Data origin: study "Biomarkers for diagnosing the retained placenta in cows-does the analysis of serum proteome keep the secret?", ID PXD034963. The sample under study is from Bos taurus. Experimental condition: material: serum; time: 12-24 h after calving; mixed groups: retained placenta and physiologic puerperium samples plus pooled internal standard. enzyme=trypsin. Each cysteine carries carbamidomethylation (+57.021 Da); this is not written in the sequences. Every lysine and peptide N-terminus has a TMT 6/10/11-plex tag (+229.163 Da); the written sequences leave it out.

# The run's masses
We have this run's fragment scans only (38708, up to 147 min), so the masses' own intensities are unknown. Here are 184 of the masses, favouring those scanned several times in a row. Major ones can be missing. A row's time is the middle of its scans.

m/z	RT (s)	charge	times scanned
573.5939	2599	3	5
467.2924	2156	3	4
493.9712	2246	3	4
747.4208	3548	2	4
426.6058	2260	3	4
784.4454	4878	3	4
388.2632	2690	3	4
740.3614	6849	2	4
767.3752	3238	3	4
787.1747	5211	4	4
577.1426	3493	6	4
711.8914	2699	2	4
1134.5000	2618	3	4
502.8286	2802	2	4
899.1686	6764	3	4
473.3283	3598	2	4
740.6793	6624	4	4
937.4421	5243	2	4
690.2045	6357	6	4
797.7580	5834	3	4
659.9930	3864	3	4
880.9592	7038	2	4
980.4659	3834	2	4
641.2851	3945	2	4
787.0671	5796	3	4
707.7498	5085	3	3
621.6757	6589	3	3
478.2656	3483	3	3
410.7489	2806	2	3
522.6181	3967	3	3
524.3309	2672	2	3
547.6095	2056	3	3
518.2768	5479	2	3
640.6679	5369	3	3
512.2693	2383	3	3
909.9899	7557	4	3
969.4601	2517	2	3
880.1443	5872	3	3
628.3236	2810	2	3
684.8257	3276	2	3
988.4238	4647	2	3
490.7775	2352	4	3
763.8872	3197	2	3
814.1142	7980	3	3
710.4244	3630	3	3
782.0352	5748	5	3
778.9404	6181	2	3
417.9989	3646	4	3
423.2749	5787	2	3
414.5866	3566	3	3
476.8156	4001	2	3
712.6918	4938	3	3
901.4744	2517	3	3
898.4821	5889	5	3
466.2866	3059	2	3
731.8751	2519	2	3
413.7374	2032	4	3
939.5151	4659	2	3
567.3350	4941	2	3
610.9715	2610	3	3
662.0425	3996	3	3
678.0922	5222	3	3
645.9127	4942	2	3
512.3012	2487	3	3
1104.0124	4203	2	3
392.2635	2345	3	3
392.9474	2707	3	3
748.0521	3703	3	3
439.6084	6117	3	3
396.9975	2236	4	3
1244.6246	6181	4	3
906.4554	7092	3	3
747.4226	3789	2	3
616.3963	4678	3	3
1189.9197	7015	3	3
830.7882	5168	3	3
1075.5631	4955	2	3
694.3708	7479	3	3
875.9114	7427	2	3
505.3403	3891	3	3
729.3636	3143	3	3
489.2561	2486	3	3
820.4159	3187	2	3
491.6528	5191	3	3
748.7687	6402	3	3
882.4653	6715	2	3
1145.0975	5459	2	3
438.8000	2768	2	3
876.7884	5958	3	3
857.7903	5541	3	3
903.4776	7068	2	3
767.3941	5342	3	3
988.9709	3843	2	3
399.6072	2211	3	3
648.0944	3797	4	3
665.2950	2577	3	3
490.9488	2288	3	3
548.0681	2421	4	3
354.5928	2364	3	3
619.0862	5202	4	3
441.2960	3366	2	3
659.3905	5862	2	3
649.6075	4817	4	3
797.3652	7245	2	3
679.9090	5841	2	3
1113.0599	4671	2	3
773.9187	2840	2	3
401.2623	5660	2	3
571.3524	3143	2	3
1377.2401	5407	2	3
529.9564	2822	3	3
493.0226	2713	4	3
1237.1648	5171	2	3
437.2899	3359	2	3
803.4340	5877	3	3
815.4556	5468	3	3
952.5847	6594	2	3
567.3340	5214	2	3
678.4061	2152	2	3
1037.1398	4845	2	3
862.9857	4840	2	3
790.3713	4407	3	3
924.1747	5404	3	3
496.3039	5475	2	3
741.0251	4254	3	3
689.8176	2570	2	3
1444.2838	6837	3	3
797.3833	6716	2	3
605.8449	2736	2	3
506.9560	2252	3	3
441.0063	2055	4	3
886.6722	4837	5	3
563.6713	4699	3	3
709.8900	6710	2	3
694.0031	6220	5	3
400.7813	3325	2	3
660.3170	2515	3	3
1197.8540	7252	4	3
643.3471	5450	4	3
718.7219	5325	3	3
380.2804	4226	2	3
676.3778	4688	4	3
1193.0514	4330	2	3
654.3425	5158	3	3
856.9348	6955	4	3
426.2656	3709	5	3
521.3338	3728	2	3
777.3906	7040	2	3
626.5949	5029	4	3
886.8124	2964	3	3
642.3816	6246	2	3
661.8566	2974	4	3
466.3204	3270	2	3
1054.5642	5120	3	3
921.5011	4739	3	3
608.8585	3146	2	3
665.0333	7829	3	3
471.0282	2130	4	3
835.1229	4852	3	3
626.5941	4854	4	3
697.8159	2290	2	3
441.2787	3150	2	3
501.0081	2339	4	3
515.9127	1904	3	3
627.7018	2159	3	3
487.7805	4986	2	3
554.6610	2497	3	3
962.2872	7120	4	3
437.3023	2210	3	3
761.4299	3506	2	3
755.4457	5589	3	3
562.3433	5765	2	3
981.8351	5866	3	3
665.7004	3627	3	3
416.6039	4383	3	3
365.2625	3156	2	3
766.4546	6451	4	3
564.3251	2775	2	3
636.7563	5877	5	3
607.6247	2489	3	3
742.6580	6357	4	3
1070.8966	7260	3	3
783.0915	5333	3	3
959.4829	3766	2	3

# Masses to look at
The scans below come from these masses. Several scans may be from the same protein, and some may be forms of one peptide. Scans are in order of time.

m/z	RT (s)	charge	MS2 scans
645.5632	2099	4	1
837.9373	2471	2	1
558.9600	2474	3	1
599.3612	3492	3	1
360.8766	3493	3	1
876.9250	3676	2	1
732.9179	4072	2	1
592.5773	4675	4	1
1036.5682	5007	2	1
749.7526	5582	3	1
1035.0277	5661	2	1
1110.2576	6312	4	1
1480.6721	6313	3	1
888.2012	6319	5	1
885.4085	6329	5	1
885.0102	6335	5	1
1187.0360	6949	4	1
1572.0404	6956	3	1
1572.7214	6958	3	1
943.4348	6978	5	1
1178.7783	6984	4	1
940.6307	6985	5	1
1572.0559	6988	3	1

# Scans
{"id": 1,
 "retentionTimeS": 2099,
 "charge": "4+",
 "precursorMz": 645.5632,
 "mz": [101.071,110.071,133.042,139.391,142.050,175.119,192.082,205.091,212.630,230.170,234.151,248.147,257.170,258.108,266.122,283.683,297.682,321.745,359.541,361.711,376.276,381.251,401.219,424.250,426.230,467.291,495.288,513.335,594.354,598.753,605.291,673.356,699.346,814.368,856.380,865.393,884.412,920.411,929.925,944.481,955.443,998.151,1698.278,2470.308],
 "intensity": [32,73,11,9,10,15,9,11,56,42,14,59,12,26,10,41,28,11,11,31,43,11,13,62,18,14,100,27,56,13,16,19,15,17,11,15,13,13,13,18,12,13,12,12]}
ID: GHAVQETDDTSHQEAACHK
Assignment confidence: 99%
Runners-up: none in contention
Source protein: Alpha-1-antiproteinase (SERPINA1, P34955)
Peak annotations: y1 (376.28), y2 (513.34), y2(2+) (257.17), y6 (944.48), y10(2+) (699.35), y12(2+) (814.37), b2 (424.25), b2(2+) (212.63), b3 (495.29), b3(2+) (248.15), b4 (594.35), b4(2+) (297.68), b5(2+) (361.71), b6(2+) (426.23), y13-NH3(2+) (856.38), y14-H2O(2+) (920.41), a3 (467.29), int. QE (258.11), Q immonium (101.07), H immonium (110.07), C(cam) immonium (133.04), whole tag (230.17)

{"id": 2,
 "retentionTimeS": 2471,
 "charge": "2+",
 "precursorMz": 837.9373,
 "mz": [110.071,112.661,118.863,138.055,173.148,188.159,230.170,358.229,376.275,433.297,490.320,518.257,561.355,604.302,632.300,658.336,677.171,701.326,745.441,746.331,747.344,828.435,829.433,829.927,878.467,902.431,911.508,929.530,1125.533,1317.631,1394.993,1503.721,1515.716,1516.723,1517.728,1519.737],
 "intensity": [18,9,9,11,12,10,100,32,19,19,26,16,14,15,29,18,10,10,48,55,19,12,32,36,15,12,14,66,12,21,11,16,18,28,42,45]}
ID: QCNNPSPSAGGK
Assignment confidence: 99%
Runners-up: none in contention
Source protein: Complement component C7 (C7, Q29RQ1)
Peak annotations: y1 (376.28), y2 (433.30), y3 (490.32), y4 (561.36), y6 (745.44), y8 (929.53), y11 (1317.63), b1 (358.23), b2 (518.26), b3 (632.30), b4 (746.33), y8-H2O (911.51), a3 (604.30), precursor-NH3(2+) (829.43), whole tag (230.17), precursor-NH3(2+)+i (829.93)

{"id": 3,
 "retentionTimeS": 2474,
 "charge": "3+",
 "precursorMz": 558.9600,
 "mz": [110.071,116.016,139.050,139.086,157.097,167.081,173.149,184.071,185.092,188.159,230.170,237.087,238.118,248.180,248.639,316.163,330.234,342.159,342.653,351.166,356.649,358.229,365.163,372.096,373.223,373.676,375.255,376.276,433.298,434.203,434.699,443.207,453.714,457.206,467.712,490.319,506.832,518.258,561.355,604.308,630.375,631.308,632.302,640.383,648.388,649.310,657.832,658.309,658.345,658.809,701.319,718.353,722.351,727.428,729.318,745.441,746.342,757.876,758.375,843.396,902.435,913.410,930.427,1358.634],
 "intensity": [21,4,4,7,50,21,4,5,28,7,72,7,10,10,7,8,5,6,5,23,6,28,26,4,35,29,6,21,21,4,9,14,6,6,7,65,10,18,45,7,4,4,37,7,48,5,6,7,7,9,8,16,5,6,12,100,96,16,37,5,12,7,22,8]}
Same neutral mass as scan 2, at another charge and at about the same time. The peaks in common include that scan's b2, b3, b4, y1, y2, y3, y4 and y6.
ID: QCNNPSPSAGGK
Assignment confidence: 99%
Runners-up: none in contention
Source protein: Complement component C7 (C7, Q29RQ1)
Peak annotations: y1 (376.28), y2 (433.30), y3 (490.32), y4 (561.36), y5 (648.39), y6 (745.44), y6(2+) (373.22), b1 (358.23), b2 (518.26), b3 (632.30), b4 (746.34), b5 (843.40), b6 (930.43), y5-H2O (630.38), y6-H2O (727.43), b4-NH3 (729.32), b6-NH3 (913.41), a1 (330.23), a3 (604.31), a4 (718.35), a6 (902.44), int. PS-CO (157.10), int. PS-H2O (167.08), int. PS (185.09), whole tag (230.17)

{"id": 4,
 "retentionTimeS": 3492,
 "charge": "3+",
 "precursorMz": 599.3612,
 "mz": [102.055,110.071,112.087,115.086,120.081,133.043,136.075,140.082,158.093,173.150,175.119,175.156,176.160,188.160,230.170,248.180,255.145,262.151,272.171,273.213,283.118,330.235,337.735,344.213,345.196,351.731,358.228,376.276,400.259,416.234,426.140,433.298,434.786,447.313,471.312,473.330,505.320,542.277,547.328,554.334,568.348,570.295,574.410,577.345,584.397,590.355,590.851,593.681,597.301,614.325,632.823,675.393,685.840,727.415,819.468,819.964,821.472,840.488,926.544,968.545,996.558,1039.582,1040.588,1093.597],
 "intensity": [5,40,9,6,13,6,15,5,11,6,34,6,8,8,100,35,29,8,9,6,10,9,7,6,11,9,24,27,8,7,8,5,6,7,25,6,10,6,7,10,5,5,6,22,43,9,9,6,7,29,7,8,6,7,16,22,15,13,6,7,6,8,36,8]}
ID: DKPPPNIELTGR isolated at M+1
Assignment confidence: 35%
Runners-up: another sequence or form, probability 65%
Source protein: Complement component C7 (C7, Q29RQ1), if the peptide is right
Peak annotations: y1 (175.12), y9 (996.56), y10 (1093.60), b1 (345.20), b2(2+) (351.73), b3(2+) (400.26), b6(2+) (554.33), b8(2+) (675.39), y1-NH3 (158.09), E immonium (102.06), R-NH3 immonium (112.09), whole tag (230.17)

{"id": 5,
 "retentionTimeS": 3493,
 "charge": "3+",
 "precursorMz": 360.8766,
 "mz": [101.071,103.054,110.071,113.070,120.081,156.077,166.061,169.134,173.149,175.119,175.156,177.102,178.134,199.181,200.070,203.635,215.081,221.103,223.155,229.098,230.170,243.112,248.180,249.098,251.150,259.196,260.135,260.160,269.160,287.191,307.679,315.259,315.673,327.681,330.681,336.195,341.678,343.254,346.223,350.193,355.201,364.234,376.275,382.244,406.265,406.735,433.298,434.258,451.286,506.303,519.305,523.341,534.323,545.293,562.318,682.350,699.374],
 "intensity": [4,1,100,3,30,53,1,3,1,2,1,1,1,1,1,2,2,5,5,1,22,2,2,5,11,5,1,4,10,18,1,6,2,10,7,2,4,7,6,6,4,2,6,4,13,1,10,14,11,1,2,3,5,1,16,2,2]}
ID: GFQHLLH
Assignment confidence: 99%
Runners-up: none in contention
Source protein: Alpha-1-antiproteinase (SERPINA1, P34955)
Peak annotations: y1 (156.08), y2 (269.16), y3 (382.24), y4 (519.31), b1 (287.19), b2 (434.26), b3 (562.32), b4 (699.37), b4(2+) (350.19), b5(2+) (406.74), y2-H2O (251.15), y3-H2O (364.23), y5-NH3(2+) (315.67), b3-NH3 (545.29), b4-NH3 (682.35), b4-NH3(2+) (341.68), a1 (259.20), a2 (406.27), a3 (534.32), precursor-NH3(3+) (355.20), Q immonium (101.07), H immonium (110.07), F immonium (120.08), whole tag (230.17)

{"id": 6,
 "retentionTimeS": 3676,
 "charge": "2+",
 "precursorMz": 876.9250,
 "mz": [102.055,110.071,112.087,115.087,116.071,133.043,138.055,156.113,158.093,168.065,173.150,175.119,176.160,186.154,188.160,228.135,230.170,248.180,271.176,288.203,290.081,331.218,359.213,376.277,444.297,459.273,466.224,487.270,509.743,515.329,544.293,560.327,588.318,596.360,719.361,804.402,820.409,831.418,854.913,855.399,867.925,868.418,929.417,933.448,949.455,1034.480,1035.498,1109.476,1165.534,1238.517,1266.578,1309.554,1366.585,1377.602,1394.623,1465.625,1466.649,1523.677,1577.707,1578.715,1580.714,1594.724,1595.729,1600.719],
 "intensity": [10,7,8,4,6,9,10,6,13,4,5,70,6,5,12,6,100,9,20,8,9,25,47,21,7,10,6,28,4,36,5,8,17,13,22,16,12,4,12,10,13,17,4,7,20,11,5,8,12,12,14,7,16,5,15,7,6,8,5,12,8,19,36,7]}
ID: EQTMTECEAGVLR
Assignment confidence: 99%
Runners-up: none in contention
Source protein: Complement component C7 (C7, Q29RQ1)
Peak annotations: y1 (175.12), y2 (288.20), y4 (444.30), y5 (515.33), y7 (804.40), y8 (933.45), y9 (1034.48), y10 (1165.53), y11 (1266.58), y12 (1394.62), b1 (359.21), b2 (487.27), b3 (588.32), b4 (719.36), b5 (820.41), b6 (949.46), b7 (1109.48), b8 (1238.52), b9 (1309.55), b10 (1366.59), b11 (1465.63), b12 (1578.72), y1-NH3 (158.09), y2-NH3 (271.18), y12-NH3 (1377.60), a1 (331.22), a2 (459.27), a3 (560.33), precursor-H2O(2+) (867.93), precursor-NH3(2+) (868.42), int. AGV (228.14), int. EC (290.08), E immonium (102.06), R-NH3 immonium (112.09), C(cam) immonium (133.04), whole tag (230.17)

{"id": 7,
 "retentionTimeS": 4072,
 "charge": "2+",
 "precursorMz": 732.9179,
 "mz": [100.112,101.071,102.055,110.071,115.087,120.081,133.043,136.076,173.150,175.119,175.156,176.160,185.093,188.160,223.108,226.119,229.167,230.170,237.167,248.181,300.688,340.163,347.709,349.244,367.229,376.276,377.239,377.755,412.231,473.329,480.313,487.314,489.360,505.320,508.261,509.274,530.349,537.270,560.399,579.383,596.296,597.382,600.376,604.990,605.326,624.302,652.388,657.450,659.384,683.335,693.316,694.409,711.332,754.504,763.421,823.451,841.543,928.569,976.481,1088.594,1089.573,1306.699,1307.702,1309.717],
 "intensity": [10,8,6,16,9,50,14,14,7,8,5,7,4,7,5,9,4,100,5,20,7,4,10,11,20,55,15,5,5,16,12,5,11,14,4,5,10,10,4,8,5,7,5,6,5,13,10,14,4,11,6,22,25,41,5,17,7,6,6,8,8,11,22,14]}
ID: FCSSPPALK
Assignment confidence: 99%
Runners-up: none in contention
Source protein: Complement component C7 (C7, Q29RQ1)
Peak annotations: y1 (376.28), y2 (489.36), y3 (560.40), y4 (657.45), y5 (754.50), y5(2+) (377.76), y6 (841.54), y7 (928.57), y8 (1088.59), b1 (377.24), b2 (537.27), b3 (624.30), b4 (711.33), b7 (976.48), a1 (349.24), a2 (509.27), a4 (683.34), F immonium (120.08), C(cam) immonium (133.04), whole tag (230.17)

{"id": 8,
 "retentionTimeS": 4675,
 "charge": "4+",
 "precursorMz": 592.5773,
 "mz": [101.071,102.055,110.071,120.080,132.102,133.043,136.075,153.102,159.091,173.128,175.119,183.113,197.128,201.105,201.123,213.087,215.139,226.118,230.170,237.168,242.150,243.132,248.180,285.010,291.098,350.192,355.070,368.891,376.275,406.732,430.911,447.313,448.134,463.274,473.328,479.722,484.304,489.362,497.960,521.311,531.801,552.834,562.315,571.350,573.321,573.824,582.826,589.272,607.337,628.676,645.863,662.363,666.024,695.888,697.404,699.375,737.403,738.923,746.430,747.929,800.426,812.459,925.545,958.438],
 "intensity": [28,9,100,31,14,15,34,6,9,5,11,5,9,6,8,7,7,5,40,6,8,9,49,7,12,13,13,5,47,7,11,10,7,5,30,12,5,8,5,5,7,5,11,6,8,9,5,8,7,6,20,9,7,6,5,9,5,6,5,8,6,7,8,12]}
Against scan 5, this peptide measures about 1286.67 Da heavier. Recurring here: that scan's b3, b4, b4(2+) and b5(2+).
ID: GFQHLLHTLNQPNHQLQL
Assignment confidence: 75%
Runners-up: another sequence or form, probability 25%
Source protein: Alpha-1-antiproteinase (SERPINA1, P34955), if the peptide is right
Peak annotations: y1 (132.10), b3 (562.32), b4 (699.38), b4(2+) (350.19), b5 (812.46), b5(2+) (406.73), b6 (925.55), b6(2+) (463.27), b7(2+) (531.80), b10(2+) (695.89), y2-H2O (242.15), y2-NH3 (243.13), b8-H2O(2+) (573.32), b8-NH3(2+) (573.82), Q immonium (101.07), H immonium (110.07), F immonium (120.08), whole tag (230.17)

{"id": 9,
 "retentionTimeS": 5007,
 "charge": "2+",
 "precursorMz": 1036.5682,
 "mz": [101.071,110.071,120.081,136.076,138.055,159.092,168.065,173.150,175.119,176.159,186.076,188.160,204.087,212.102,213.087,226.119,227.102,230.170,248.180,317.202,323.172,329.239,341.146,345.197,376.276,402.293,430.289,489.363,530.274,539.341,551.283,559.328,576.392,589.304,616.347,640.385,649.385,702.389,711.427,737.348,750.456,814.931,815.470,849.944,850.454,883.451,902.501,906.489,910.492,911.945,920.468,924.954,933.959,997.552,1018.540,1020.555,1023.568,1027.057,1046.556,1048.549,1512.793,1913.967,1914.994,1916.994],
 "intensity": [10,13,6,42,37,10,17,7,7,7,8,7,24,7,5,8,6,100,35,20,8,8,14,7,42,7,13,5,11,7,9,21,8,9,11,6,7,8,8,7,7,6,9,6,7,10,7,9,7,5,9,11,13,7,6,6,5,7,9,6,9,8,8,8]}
ID: SLEGPSTFLCSSSLK isolated at M+1
Assignment confidence: 99%
Runners-up: none in contention
Source protein: Complement component C7 (C7, Q29RQ1)
Peak annotations: y1 (376.28), y2 (489.36), y3 (576.39), y5 (750.46), y6 (910.49), y7 (1023.57), y12 (1512.79), b1 (317.20), b2 (430.29), b3 (559.33), b4 (616.35), b8 (1048.55), a2 (402.29), a8 (1020.56), precursor-H2O(2+) (1027.06), F immonium (120.08), whole tag (230.17)

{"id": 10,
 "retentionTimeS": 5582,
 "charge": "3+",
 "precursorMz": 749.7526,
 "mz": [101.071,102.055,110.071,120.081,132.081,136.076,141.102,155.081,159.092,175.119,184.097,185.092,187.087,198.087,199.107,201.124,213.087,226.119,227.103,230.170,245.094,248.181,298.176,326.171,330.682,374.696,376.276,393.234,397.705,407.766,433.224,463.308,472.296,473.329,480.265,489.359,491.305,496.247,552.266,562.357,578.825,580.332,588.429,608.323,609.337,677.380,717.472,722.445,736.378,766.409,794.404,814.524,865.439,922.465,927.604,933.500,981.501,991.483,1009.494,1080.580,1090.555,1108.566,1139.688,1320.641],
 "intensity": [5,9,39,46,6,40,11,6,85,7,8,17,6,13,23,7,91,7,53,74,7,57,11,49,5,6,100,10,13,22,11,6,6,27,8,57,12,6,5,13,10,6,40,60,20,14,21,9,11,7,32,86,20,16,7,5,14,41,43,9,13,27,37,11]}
ID: YSQWAGSVPDLPEVIK
Assignment confidence: 99%
Runners-up: none in contention
Source protein: Complement component C7 (C7, Q29RQ1)
Peak annotations: y1 (376.28), y2 (489.36), y3 (588.43), y4 (717.47), y5 (814.52), y5(2+) (407.77), y6 (927.60), y8 (1139.69), b1 (393.23), b2 (480.27), b3 (608.32), b4 (794.40), b5 (865.44), b6 (922.47), b7 (1009.49), b8 (1108.57), b10 (1320.64), b7-H2O (991.48), b8-H2O (1090.56), a3 (580.33), a4 (766.41), a7 (981.50), int. PD-CO (185.09), int. PE-CO (199.11), int. PD (213.09), int. PE (227.10), int. PDL (326.17), int. PDLPE (552.27), Q immonium (101.07), E immonium (102.06), Y immonium (136.08), W immonium (159.09), whole tag (230.17)

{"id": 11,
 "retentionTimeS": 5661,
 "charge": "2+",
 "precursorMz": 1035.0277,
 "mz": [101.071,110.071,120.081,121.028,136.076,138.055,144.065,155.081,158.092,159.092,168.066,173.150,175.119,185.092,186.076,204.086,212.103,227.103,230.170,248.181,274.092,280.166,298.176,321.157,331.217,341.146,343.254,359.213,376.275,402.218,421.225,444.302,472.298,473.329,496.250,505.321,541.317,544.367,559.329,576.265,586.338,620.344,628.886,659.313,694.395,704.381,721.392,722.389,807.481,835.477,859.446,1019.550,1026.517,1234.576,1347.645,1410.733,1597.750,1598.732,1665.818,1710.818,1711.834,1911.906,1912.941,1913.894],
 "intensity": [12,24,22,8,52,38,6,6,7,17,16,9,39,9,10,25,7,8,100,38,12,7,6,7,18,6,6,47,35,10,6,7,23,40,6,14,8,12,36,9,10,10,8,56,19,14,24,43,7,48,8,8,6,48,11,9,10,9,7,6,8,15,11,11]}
ID: ELSYLPSLYDYSAYR
Assignment confidence: 99%
Runners-up: none in contention
Source protein: Complement component C7 (C7, Q29RQ1)
Peak annotations: y1 (175.12), y4 (496.25), y5 (659.31), y10 (1234.58), y11 (1347.65), y13 (1597.75), y14 (1710.82), b1 (359.21), b2 (472.30), b3 (559.33), b4 (722.39), b5 (835.48), b7 (1019.55), b10 (1410.73), y1-NH3 (158.09), y2-NH3 (321.16), b3-H2O (541.32), b4-H2O (704.38), a1 (331.22), a2 (444.30), a4 (694.40), a5 (807.48), precursor-NH3(2+) (1026.52), int. PS (185.09), int. LPS-H2O (280.17), int. LPS (298.18), int. PSLYD (576.27), Y immonium (136.08), whole tag (230.17), y14+i (1711.83)

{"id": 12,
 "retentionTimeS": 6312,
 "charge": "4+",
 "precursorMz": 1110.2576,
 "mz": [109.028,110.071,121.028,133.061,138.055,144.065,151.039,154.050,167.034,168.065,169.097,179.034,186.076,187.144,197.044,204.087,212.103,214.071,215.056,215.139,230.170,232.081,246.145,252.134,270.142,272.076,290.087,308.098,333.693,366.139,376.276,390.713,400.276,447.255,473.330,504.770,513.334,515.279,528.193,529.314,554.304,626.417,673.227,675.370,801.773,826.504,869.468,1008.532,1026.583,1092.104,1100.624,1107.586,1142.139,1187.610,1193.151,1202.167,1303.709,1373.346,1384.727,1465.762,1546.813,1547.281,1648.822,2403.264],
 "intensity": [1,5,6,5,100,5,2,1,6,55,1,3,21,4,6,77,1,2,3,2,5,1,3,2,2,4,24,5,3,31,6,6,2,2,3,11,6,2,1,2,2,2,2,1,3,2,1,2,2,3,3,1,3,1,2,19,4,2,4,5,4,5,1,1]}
ID: GLGFN[+2236.7623]LTELAEAEIHK isolated at M+1
Assignment confidence: 90%
Runners-up: none in contention
Source protein: Alpha-1-antiproteinase (SERPINA1, P34955)
Peak annotations: y1 (376.28), y2 (513.33), y3 (626.42), y5 (826.50), y7 (1026.58), b2 (400.28), HexNAc fragment oxonium (138.06), HexNAc fragment oxonium (144.07), HexNAc-2H2O oxonium (168.07), HexNAc-H2O oxonium (186.08), HexNAc oxonium (204.09), NeuGc-H2O oxonium (290.09), NeuGc oxonium (308.10), HexHexNAc oxonium (366.14), Hex2HexNAc oxonium (528.19), Y1(3+) (801.77), Y2(3+) (869.47), Y0(2+) (1100.62), Y1(2+) (1202.17), Y2(2+) (1303.71), Y3(2+) (1384.73), Y4(2+) (1465.76), int. LT-CO (187.14), int. LT (215.14), H immonium (110.07), whole tag (230.17)

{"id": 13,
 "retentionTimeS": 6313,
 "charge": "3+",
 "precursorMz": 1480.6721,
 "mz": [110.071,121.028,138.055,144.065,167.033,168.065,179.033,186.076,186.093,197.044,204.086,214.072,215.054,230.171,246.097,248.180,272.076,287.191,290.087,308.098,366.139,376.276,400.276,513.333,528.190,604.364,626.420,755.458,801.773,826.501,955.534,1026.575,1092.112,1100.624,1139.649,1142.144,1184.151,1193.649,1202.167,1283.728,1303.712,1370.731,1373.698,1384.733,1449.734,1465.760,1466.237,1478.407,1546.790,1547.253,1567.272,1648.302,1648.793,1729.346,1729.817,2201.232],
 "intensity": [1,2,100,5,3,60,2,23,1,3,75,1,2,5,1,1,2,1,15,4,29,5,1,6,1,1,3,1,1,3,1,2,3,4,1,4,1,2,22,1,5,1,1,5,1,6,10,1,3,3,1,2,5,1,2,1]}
ID: GLGFNLTELAEAEIHK, glycosylated (about 2239 Da of glycan, composition uncertain), taking the precursor as the M+1 isotope peak
Assignment confidence: 90%
Runners-up: none in contention
Source protein: Alpha-1-antiproteinase (SERPINA1, P34955)
Peak annotations: y1 (376.28), y2 (513.33), y3 (626.42), y4 (755.46), y5 (826.50), y6 (955.53), y7 (1026.58), y8 (1139.65), b1 (287.19), b2 (400.28), b4 (604.36), HexNAc fragment oxonium (138.06), HexNAc fragment oxonium (144.07), HexNAc-2H2O oxonium (168.07), HexNAc-H2O oxonium (186.08), HexNAc oxonium (204.09), HexHexNAc oxonium (366.14), Hex2HexNAc oxonium (528.19), Y1(3+) (801.77), Y0(2+) (1100.62), Y1(2+) (1202.17), Y2(2+) (1303.71), Y3(2+) (1384.73), Y4(2+) (1465.76), Y5(2+) (1546.79), H immonium (110.07), whole tag (230.17)

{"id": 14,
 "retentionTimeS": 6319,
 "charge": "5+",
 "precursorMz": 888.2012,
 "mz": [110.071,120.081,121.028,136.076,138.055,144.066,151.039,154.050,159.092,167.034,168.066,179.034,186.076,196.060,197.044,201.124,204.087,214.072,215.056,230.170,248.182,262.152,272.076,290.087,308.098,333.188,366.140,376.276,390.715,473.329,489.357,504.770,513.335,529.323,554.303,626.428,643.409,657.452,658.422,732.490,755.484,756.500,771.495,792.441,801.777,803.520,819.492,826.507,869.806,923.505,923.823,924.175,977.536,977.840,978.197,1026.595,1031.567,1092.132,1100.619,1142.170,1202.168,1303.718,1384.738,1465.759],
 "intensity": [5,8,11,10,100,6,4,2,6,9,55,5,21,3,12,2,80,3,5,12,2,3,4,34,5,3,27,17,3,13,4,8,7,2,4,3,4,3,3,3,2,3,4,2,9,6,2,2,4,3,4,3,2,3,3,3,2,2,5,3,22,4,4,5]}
ID: GLGFN[+2236.7623]LTELAEAEIHK
Assignment confidence: 90%
Runners-up: none in contention
Source protein: Alpha-1-antiproteinase (SERPINA1, P34955)
Peak annotations: y1 (376.28), y2 (513.34), y3 (626.43), y5 (826.51), y7 (1026.60), HexNAc fragment oxonium (138.06), HexNAc fragment oxonium (144.07), HexNAc-2H2O oxonium (168.07), HexNAc-H2O oxonium (186.08), HexNAc oxonium (204.09), NeuGc-H2O oxonium (290.09), NeuGc oxonium (308.10), HexHexNAc oxonium (366.14), Y1(3+) (801.78), Y3(3+) (923.51), Y0(2+) (1100.62), Y1(2+) (1202.17), Y2(2+) (1303.72), Y3(2+) (1384.74), Y4(2+) (1465.76), H immonium (110.07), F immonium (120.08)

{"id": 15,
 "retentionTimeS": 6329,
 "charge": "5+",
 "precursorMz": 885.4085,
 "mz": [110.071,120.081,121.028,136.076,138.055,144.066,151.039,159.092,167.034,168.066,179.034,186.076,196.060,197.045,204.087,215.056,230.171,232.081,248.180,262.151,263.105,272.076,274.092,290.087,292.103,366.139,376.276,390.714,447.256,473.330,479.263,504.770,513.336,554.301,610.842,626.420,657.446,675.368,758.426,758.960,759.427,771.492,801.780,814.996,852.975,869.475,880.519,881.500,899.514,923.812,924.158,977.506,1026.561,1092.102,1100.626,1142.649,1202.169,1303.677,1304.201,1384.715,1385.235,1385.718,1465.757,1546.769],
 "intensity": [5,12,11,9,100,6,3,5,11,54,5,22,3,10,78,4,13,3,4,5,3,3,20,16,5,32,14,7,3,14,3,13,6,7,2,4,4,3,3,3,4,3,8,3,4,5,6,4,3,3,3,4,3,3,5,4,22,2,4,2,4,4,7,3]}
ID: GLGFN[+2220.7674]LTELAEAEIHK isolated at M+2
Assignment confidence: 90%
Runners-up: none in contention
Source protein: Alpha-1-antiproteinase (SERPINA1, P34955)
Peak annotations: y1 (376.28), y2 (513.34), y3 (626.42), y7 (1026.56), HexNAc fragment oxonium (138.06), HexNAc fragment oxonium (144.07), HexNAc-2H2O oxonium (168.07), HexNAc-H2O oxonium (186.08), HexNAc oxonium (204.09), NeuAc-H2O oxonium (274.09), NeuGc-H2O oxonium (290.09), NeuAc oxonium (292.10), HexHexNAc oxonium (366.14), Y1(3+) (801.78), Y2(3+) (869.48), Y4(3+) (977.51), Y0(2+) (1100.63), Y1(2+) (1202.17), Y2(2+) (1303.68), Y3(2+) (1384.72), Y4(2+) (1465.76), Y5(2+) (1546.77), H immonium (110.07), F immonium (120.08), whole tag (230.17)

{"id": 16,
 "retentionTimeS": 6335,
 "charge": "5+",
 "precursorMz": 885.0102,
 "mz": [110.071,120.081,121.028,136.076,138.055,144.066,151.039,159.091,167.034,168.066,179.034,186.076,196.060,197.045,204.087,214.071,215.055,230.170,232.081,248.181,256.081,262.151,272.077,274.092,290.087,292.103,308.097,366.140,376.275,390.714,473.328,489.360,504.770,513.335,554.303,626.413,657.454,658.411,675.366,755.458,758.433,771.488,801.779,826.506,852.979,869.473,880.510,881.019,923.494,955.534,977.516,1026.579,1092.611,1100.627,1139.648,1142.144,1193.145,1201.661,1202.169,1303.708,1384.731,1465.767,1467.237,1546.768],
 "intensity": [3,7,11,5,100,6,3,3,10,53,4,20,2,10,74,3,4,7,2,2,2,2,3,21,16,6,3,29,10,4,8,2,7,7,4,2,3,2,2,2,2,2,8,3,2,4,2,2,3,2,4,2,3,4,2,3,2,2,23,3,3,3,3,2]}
ID: GLGFN[+2220.7674]LTELAEAEIHK
Assignment confidence: 90%
Runners-up: none in contention
Source protein: Alpha-1-antiproteinase (SERPINA1, P34955)
Peak annotations: y1 (376.28), y2 (513.34), y3 (626.41), y4 (755.46), y5 (826.51), y6 (955.53), y7 (1026.58), y8 (1139.65), HexNAc fragment oxonium (138.06), HexNAc fragment oxonium (144.07), HexNAc-2H2O oxonium (168.07), HexNAc-H2O oxonium (186.08), HexNAc oxonium (204.09), NeuAc-H2O oxonium (274.09), NeuGc-H2O oxonium (290.09), NeuAc oxonium (292.10), NeuGc oxonium (308.10), HexHexNAc oxonium (366.14), Y1(3+) (801.78), Y2(3+) (869.47), Y3(3+) (923.49), Y4(3+) (977.52), Y0(2+) (1100.63), Y1(2+) (1202.17), Y2(2+) (1303.71), Y3(2+) (1384.73), Y4(2+) (1465.77), Y5(2+) (1546.77), H immonium (110.07), F immonium (120.08), whole tag (230.17)

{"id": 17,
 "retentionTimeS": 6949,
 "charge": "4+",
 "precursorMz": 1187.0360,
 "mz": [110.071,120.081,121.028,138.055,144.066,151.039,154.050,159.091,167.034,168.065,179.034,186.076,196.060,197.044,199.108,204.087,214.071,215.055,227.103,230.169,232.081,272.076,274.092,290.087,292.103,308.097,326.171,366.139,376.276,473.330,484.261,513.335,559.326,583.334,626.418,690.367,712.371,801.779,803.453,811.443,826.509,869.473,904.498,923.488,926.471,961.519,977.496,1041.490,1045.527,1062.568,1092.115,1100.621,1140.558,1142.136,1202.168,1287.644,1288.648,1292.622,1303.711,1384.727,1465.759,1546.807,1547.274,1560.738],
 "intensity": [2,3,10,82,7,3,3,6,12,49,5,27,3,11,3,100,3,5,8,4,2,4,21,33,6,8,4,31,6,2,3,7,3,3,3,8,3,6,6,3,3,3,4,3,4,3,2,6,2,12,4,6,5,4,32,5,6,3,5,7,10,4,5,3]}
ID: GLGFN[+2544.8730]LTELAEAEIHK
Assignment confidence: 90%
Runners-up: none in contention
Source protein: Alpha-1-antiproteinase (SERPINA1, P34955)
Peak annotations: y1 (376.28), y2 (513.34), y3 (626.42), y5 (826.51), HexNAc fragment oxonium (138.06), HexNAc fragment oxonium (144.07), HexNAc-2H2O oxonium (168.07), HexNAc-H2O oxonium (186.08), HexNAc oxonium (204.09), NeuAc-H2O oxonium (274.09), NeuGc-H2O oxonium (290.09), NeuAc oxonium (292.10), NeuGc oxonium (308.10), HexHexNAc oxonium (366.14), Y1(3+) (801.78), Y2(3+) (869.47), Y3(3+) (923.49), Y4(3+) (977.50), Y0(2+) (1100.62), Y1(2+) (1202.17), Y2(2+) (1303.71), Y3(2+) (1384.73), Y4(2+) (1465.76), Y5(2+) (1546.81), H immonium (110.07), F immonium (120.08), whole tag (230.17)

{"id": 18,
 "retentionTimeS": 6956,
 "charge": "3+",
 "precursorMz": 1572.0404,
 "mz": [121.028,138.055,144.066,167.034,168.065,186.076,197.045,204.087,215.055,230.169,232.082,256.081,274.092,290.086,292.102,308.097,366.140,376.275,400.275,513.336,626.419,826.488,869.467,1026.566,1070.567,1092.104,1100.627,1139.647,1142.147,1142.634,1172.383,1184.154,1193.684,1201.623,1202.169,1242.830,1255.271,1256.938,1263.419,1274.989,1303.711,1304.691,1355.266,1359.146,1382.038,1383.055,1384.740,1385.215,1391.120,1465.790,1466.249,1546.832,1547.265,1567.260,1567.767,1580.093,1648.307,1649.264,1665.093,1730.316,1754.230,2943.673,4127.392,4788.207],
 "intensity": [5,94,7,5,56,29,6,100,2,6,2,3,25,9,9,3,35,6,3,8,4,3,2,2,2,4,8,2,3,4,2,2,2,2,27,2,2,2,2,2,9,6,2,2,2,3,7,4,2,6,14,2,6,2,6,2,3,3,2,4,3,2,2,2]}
ID: GLGFN[+2511.8628]LTELAEAEIHK isolated at M+2
Assignment confidence: 90%
Runners-up: none in contention
Source protein: Alpha-1-antiproteinase (SERPINA1, P34955)
Peak annotations: y1 (376.28), y2 (513.34), y3 (626.42), y5 (826.49), y7 (1026.57), y8 (1139.65), b2 (400.28), y11-NH3 (1465.79), HexNAc fragment oxonium (138.06), HexNAc fragment oxonium (144.07), HexNAc-2H2O oxonium (168.07), HexNAc-H2O oxonium (186.08), HexNAc oxonium (204.09), NeuAc-H2O oxonium (274.09), NeuGc-H2O oxonium (290.09), NeuAc oxonium (292.10), NeuGc oxonium (308.10), HexHexNAc oxonium (366.14), Y2(3+) (869.47), Y0(2+) (1100.63), Y1(2+) (1202.17), Y2(2+) (1303.71), Y3(2+) (1384.74), whole tag (230.17)

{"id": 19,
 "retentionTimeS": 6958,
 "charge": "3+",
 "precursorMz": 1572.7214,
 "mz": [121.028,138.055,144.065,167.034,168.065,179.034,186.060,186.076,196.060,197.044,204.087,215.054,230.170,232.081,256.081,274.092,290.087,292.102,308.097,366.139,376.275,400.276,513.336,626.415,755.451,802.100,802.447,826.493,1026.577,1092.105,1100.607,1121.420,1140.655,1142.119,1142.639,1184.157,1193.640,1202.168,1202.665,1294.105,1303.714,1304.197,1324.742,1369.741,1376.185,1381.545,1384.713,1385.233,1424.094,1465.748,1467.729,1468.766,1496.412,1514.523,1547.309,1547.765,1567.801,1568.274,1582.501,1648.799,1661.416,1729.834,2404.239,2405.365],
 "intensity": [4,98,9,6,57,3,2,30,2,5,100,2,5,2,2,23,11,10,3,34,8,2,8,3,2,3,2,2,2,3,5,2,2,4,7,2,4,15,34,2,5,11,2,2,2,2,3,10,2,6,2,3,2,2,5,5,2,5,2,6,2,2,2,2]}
ID: GLGFNLTELAEAEIHK, glycosylated (about 2515 Da of glycan, composition uncertain), taking the precursor as the M+1 isotope peak
Assignment confidence: 90%
Runners-up: none in contention
Source protein: Alpha-1-antiproteinase (SERPINA1, P34955)
Peak annotations: y1 (376.28), y2 (513.34), y3 (626.42), y4 (755.45), y5 (826.49), y7 (1026.58), y10 (1369.74), b2 (400.28), HexNAc fragment oxonium (138.06), HexNAc fragment oxonium (144.07), HexNAc-2H2O oxonium (168.07), HexNAc-H2O oxonium (186.08), HexNAc oxonium (204.09), HexHexNAc oxonium (366.14), Y0(2+) (1100.61), Y1(2+) (1202.17), Y2(2+) (1303.71), Y3(2+) (1384.71), Y4(2+) (1465.75), whole tag (230.17), Y1(2+)+i (1202.67)

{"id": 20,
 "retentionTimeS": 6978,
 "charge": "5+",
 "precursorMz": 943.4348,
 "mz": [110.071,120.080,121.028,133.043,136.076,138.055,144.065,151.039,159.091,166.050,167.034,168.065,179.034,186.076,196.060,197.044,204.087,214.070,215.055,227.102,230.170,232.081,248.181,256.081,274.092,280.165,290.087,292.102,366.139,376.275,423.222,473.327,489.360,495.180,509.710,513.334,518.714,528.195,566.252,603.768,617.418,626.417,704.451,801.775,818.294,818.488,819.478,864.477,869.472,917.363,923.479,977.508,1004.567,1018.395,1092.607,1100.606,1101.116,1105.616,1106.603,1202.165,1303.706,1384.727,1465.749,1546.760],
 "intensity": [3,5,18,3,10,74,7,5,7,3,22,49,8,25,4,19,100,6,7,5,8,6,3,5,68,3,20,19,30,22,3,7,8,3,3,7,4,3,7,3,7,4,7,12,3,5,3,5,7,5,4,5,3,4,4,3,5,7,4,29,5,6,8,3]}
ID: GLGFNLTELAEAEIHK, glycosylated (about 2513 Da of glycan, composition uncertain)
Assignment confidence: 90%
Runners-up: none in contention
Source protein: Alpha-1-antiproteinase (SERPINA1, P34955)
Peak annotations: y1 (376.28), y2 (513.33), y3 (626.42), HexNAc fragment oxonium (138.06), HexNAc fragment oxonium (144.07), HexNAc-2H2O oxonium (168.07), HexNAc-H2O oxonium (186.08), HexNAc oxonium (204.09), NeuAc-H2O oxonium (274.09), NeuAc oxonium (292.10), HexHexNAc oxonium (366.14), Hex2HexNAc oxonium (528.20), Y1(3+) (801.78), Y2(3+) (869.47), Y3(3+) (923.48), Y4(3+) (977.51), Y0(2+) (1100.61), Y1(2+) (1202.17), Y2(2+) (1303.71), Y3(2+) (1384.73), Y4(2+) (1465.75), Y5(2+) (1546.76), H immonium (110.07), F immonium (120.08), whole tag (230.17), Y0(2+)+i (1101.12)

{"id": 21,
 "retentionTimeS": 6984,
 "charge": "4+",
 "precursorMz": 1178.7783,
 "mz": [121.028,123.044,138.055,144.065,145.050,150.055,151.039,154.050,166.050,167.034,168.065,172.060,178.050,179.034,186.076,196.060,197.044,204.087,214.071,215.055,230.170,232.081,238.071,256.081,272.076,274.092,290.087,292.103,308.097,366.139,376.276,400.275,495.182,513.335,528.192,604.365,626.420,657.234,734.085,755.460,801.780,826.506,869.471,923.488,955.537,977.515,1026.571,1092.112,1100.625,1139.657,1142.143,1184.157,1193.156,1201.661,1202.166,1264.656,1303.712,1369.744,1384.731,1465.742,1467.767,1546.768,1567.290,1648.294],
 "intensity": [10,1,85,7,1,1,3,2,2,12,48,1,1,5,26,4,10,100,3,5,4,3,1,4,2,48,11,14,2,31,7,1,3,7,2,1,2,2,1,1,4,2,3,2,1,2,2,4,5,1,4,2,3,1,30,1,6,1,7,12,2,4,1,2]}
ID: GLGFN[+2511.8628]LTELAEAEIHK
Assignment confidence: 90%
Runners-up: none in contention
Source protein: Alpha-1-antiproteinase (SERPINA1, P34955)
Peak annotations: y1 (376.28), y2 (513.34), y3 (626.42), y4 (755.46), y5 (826.51), y6 (955.54), y7 (1026.57), y8 (1139.66), y10 (1369.74), b2 (400.28), b4 (604.37), HexNAc fragment oxonium (138.06), HexNAc fragment oxonium (144.07), HexNAc-2H2O oxonium (168.07), HexNAc-H2O oxonium (186.08), HexNAc oxonium (204.09), NeuAc-H2O oxonium (274.09), NeuGc-H2O oxonium (290.09), NeuAc oxonium (292.10), NeuGc oxonium (308.10), HexHexNAc oxonium (366.14), Hex2HexNAc oxonium (528.19), HexHexNAcNeuAc oxonium (657.23), Y0(3+) (734.09), Y1(3+) (801.78), Y2(3+) (869.47), Y3(3+) (923.49), Y4(3+) (977.52), Y0(2+) (1100.63), Y1(2+) (1202.17), Y2(2+) (1303.71), Y3(2+) (1384.73), Y4(2+) (1465.74), Y5(2+) (1546.77), whole tag (230.17)

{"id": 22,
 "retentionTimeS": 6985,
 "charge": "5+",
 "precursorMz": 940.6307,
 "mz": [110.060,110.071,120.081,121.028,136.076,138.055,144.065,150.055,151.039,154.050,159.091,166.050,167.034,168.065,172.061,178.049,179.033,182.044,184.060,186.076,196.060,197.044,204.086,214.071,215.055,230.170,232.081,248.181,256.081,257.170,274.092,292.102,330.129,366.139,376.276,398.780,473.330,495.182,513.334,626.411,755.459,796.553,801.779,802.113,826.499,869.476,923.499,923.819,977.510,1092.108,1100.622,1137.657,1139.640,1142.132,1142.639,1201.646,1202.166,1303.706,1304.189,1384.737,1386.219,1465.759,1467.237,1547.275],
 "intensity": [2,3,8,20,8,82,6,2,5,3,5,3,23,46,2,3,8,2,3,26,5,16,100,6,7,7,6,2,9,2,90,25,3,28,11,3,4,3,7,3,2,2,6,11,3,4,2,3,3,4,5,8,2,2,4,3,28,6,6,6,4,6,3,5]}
ID: GLGFNLTELAEAEIHK carrying about 2499 Da of N-glycan of unsettled composition
Assignment confidence: 90%
Runners-up: none in contention
Source protein: Alpha-1-antiproteinase (SERPINA1, P34955)
Peak annotations: y1 (376.28), y2 (513.33), y2(2+) (257.17), y3 (626.41), y4 (755.46), y5 (826.50), HexNAc fragment oxonium (138.06), HexNAc fragment oxonium (144.07), HexNAc-2H2O oxonium (168.07), HexNAc-H2O oxonium (186.08), HexNAc oxonium (204.09), HexHexNAc oxonium (366.14), Y1(3+) (801.78), Y2(3+) (869.48), Y3(3+) (923.50), Y4(3+) (977.51), Y0(2+) (1100.62), Y1(2+) (1202.17), Y2(2+) (1303.71), Y3(2+) (1384.74), Y4(2+) (1465.76), int. EAE (330.13), H immonium (110.07), F immonium (120.08), whole tag (230.17), Y1(3+)+i (802.11)

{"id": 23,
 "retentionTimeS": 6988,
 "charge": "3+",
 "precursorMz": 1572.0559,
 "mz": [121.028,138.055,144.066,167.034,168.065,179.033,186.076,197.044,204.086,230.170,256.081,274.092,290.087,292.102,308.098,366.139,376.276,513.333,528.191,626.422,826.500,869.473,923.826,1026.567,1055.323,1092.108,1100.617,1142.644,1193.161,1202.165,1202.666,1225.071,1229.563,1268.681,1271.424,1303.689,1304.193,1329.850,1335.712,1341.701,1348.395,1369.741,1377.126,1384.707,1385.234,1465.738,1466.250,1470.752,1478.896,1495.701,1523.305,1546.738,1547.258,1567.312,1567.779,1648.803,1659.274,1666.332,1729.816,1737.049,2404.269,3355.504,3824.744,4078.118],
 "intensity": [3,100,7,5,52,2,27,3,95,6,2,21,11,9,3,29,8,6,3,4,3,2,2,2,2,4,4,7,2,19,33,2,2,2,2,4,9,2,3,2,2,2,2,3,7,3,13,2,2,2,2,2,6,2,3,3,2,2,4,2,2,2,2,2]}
ID: GLGFNLTELAEAEIHK with an N-glycan of about 2514 Da, composition not settled
Assignment confidence: 90%
Runners-up: none in contention
Source protein: Alpha-1-antiproteinase (SERPINA1, P34955)
Peak annotations: y1 (376.28), y2 (513.33), y3 (626.42), y5 (826.50), y7 (1026.57), y9 (1268.68), y10 (1369.74), HexNAc fragment oxonium (138.06), HexNAc fragment oxonium (144.07), HexNAc-2H2O oxonium (168.07), HexNAc-H2O oxonium (186.08), HexNAc oxonium (204.09), NeuAc-H2O oxonium (274.09), NeuAc oxonium (292.10), HexHexNAc oxonium (366.14), Hex2HexNAc oxonium (528.19), Y2(3+) (869.47), Y0(2+) (1100.62), Y1(2+) (1202.17), Y2(2+) (1303.69), Y3(2+) (1384.71), Y4(2+) (1465.74), whole tag (230.17), Y1(2+)+i (1202.67), Y2(2+)+i (1304.19)

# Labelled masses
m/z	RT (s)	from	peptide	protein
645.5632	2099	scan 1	GHAVQETDDTSHQEAACHK	SERPINA1
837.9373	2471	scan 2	QCNNPSPSAGGK	C7
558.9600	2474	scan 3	QCNNPSPSAGGK	C7
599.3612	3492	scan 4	DKPPPNIELTGR isolated at M+1 (only a guess)	C7, if the peptide is right
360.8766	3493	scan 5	GFQHLLH	SERPINA1
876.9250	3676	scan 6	EQTMTECEAGVLR	C7
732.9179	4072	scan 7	FCSSPPALK	C7
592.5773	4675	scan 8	GFQHLLHTLNQPNHQLQL (uncertain)	SERPINA1, if the peptide is right
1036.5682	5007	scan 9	SLEGPSTFLCSSSLK isolated at M+1	C7
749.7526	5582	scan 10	YSQWAGSVPDLPEVIK	C7
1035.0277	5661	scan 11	ELSYLPSLYDYSAYR	C7
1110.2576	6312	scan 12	GLGFN[+2236.7623]LTELAEAEIHK isolated at M+1	SERPINA1
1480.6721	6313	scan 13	GLGFNLTELAEAEIHK plus an N-glycan near 2239 Da; its composition is open, taking the precursor as the M+1 isotope peak	SERPINA1
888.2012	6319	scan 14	GLGFN[+2236.7623]LTELAEAEIHK	SERPINA1
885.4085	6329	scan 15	GLGFN[+2220.7674]LTELAEAEIHK isolated at M+2	SERPINA1
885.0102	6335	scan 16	GLGFN[+2220.7674]LTELAEAEIHK	SERPINA1
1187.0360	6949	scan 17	GLGFN[+2544.8730]LTELAEAEIHK	SERPINA1
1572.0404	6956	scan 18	GLGFN[+2511.8628]LTELAEAEIHK isolated at M+2	SERPINA1
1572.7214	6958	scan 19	GLGFNLTELAEAEIHK carrying about 2515 Da of N-glycan of unsettled composition, taking the precursor as the M+1 isotope peak	SERPINA1
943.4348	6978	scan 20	GLGFNLTELAEAEIHK plus an N-glycan near 2513 Da; its composition is open	SERPINA1
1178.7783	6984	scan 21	GLGFN[+2511.8628]LTELAEAEIHK	SERPINA1
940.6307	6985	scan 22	GLGFNLTELAEAEIHK carrying about 2499 Da of N-glycan of unsettled composition	SERPINA1
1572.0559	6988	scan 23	GLGFNLTELAEAEIHK carrying about 2514 Da of N-glycan of unsettled composition	SERPINA1

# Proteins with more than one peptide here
- Scans 1, 5, 12, 13, 14, 15, 16, 17, 18, 19, 20, 21, 22 and 23: 3 peptides of Alpha-1-antiproteinase (SERPINA1, P34955). These scans cover residues 29-47 and 101-123 of its 416 residues. Scan 8 may belong here too.
- Scans 2, 3, 6, 7, 9, 10 and 11: 6 peptides of Complement component C7 (C7, Q29RQ1). These scans cover residues 279-293, 403-418, 522-533, 570-578, 664-678 and 812-824 of its 843 residues. Scan 4 may belong here too.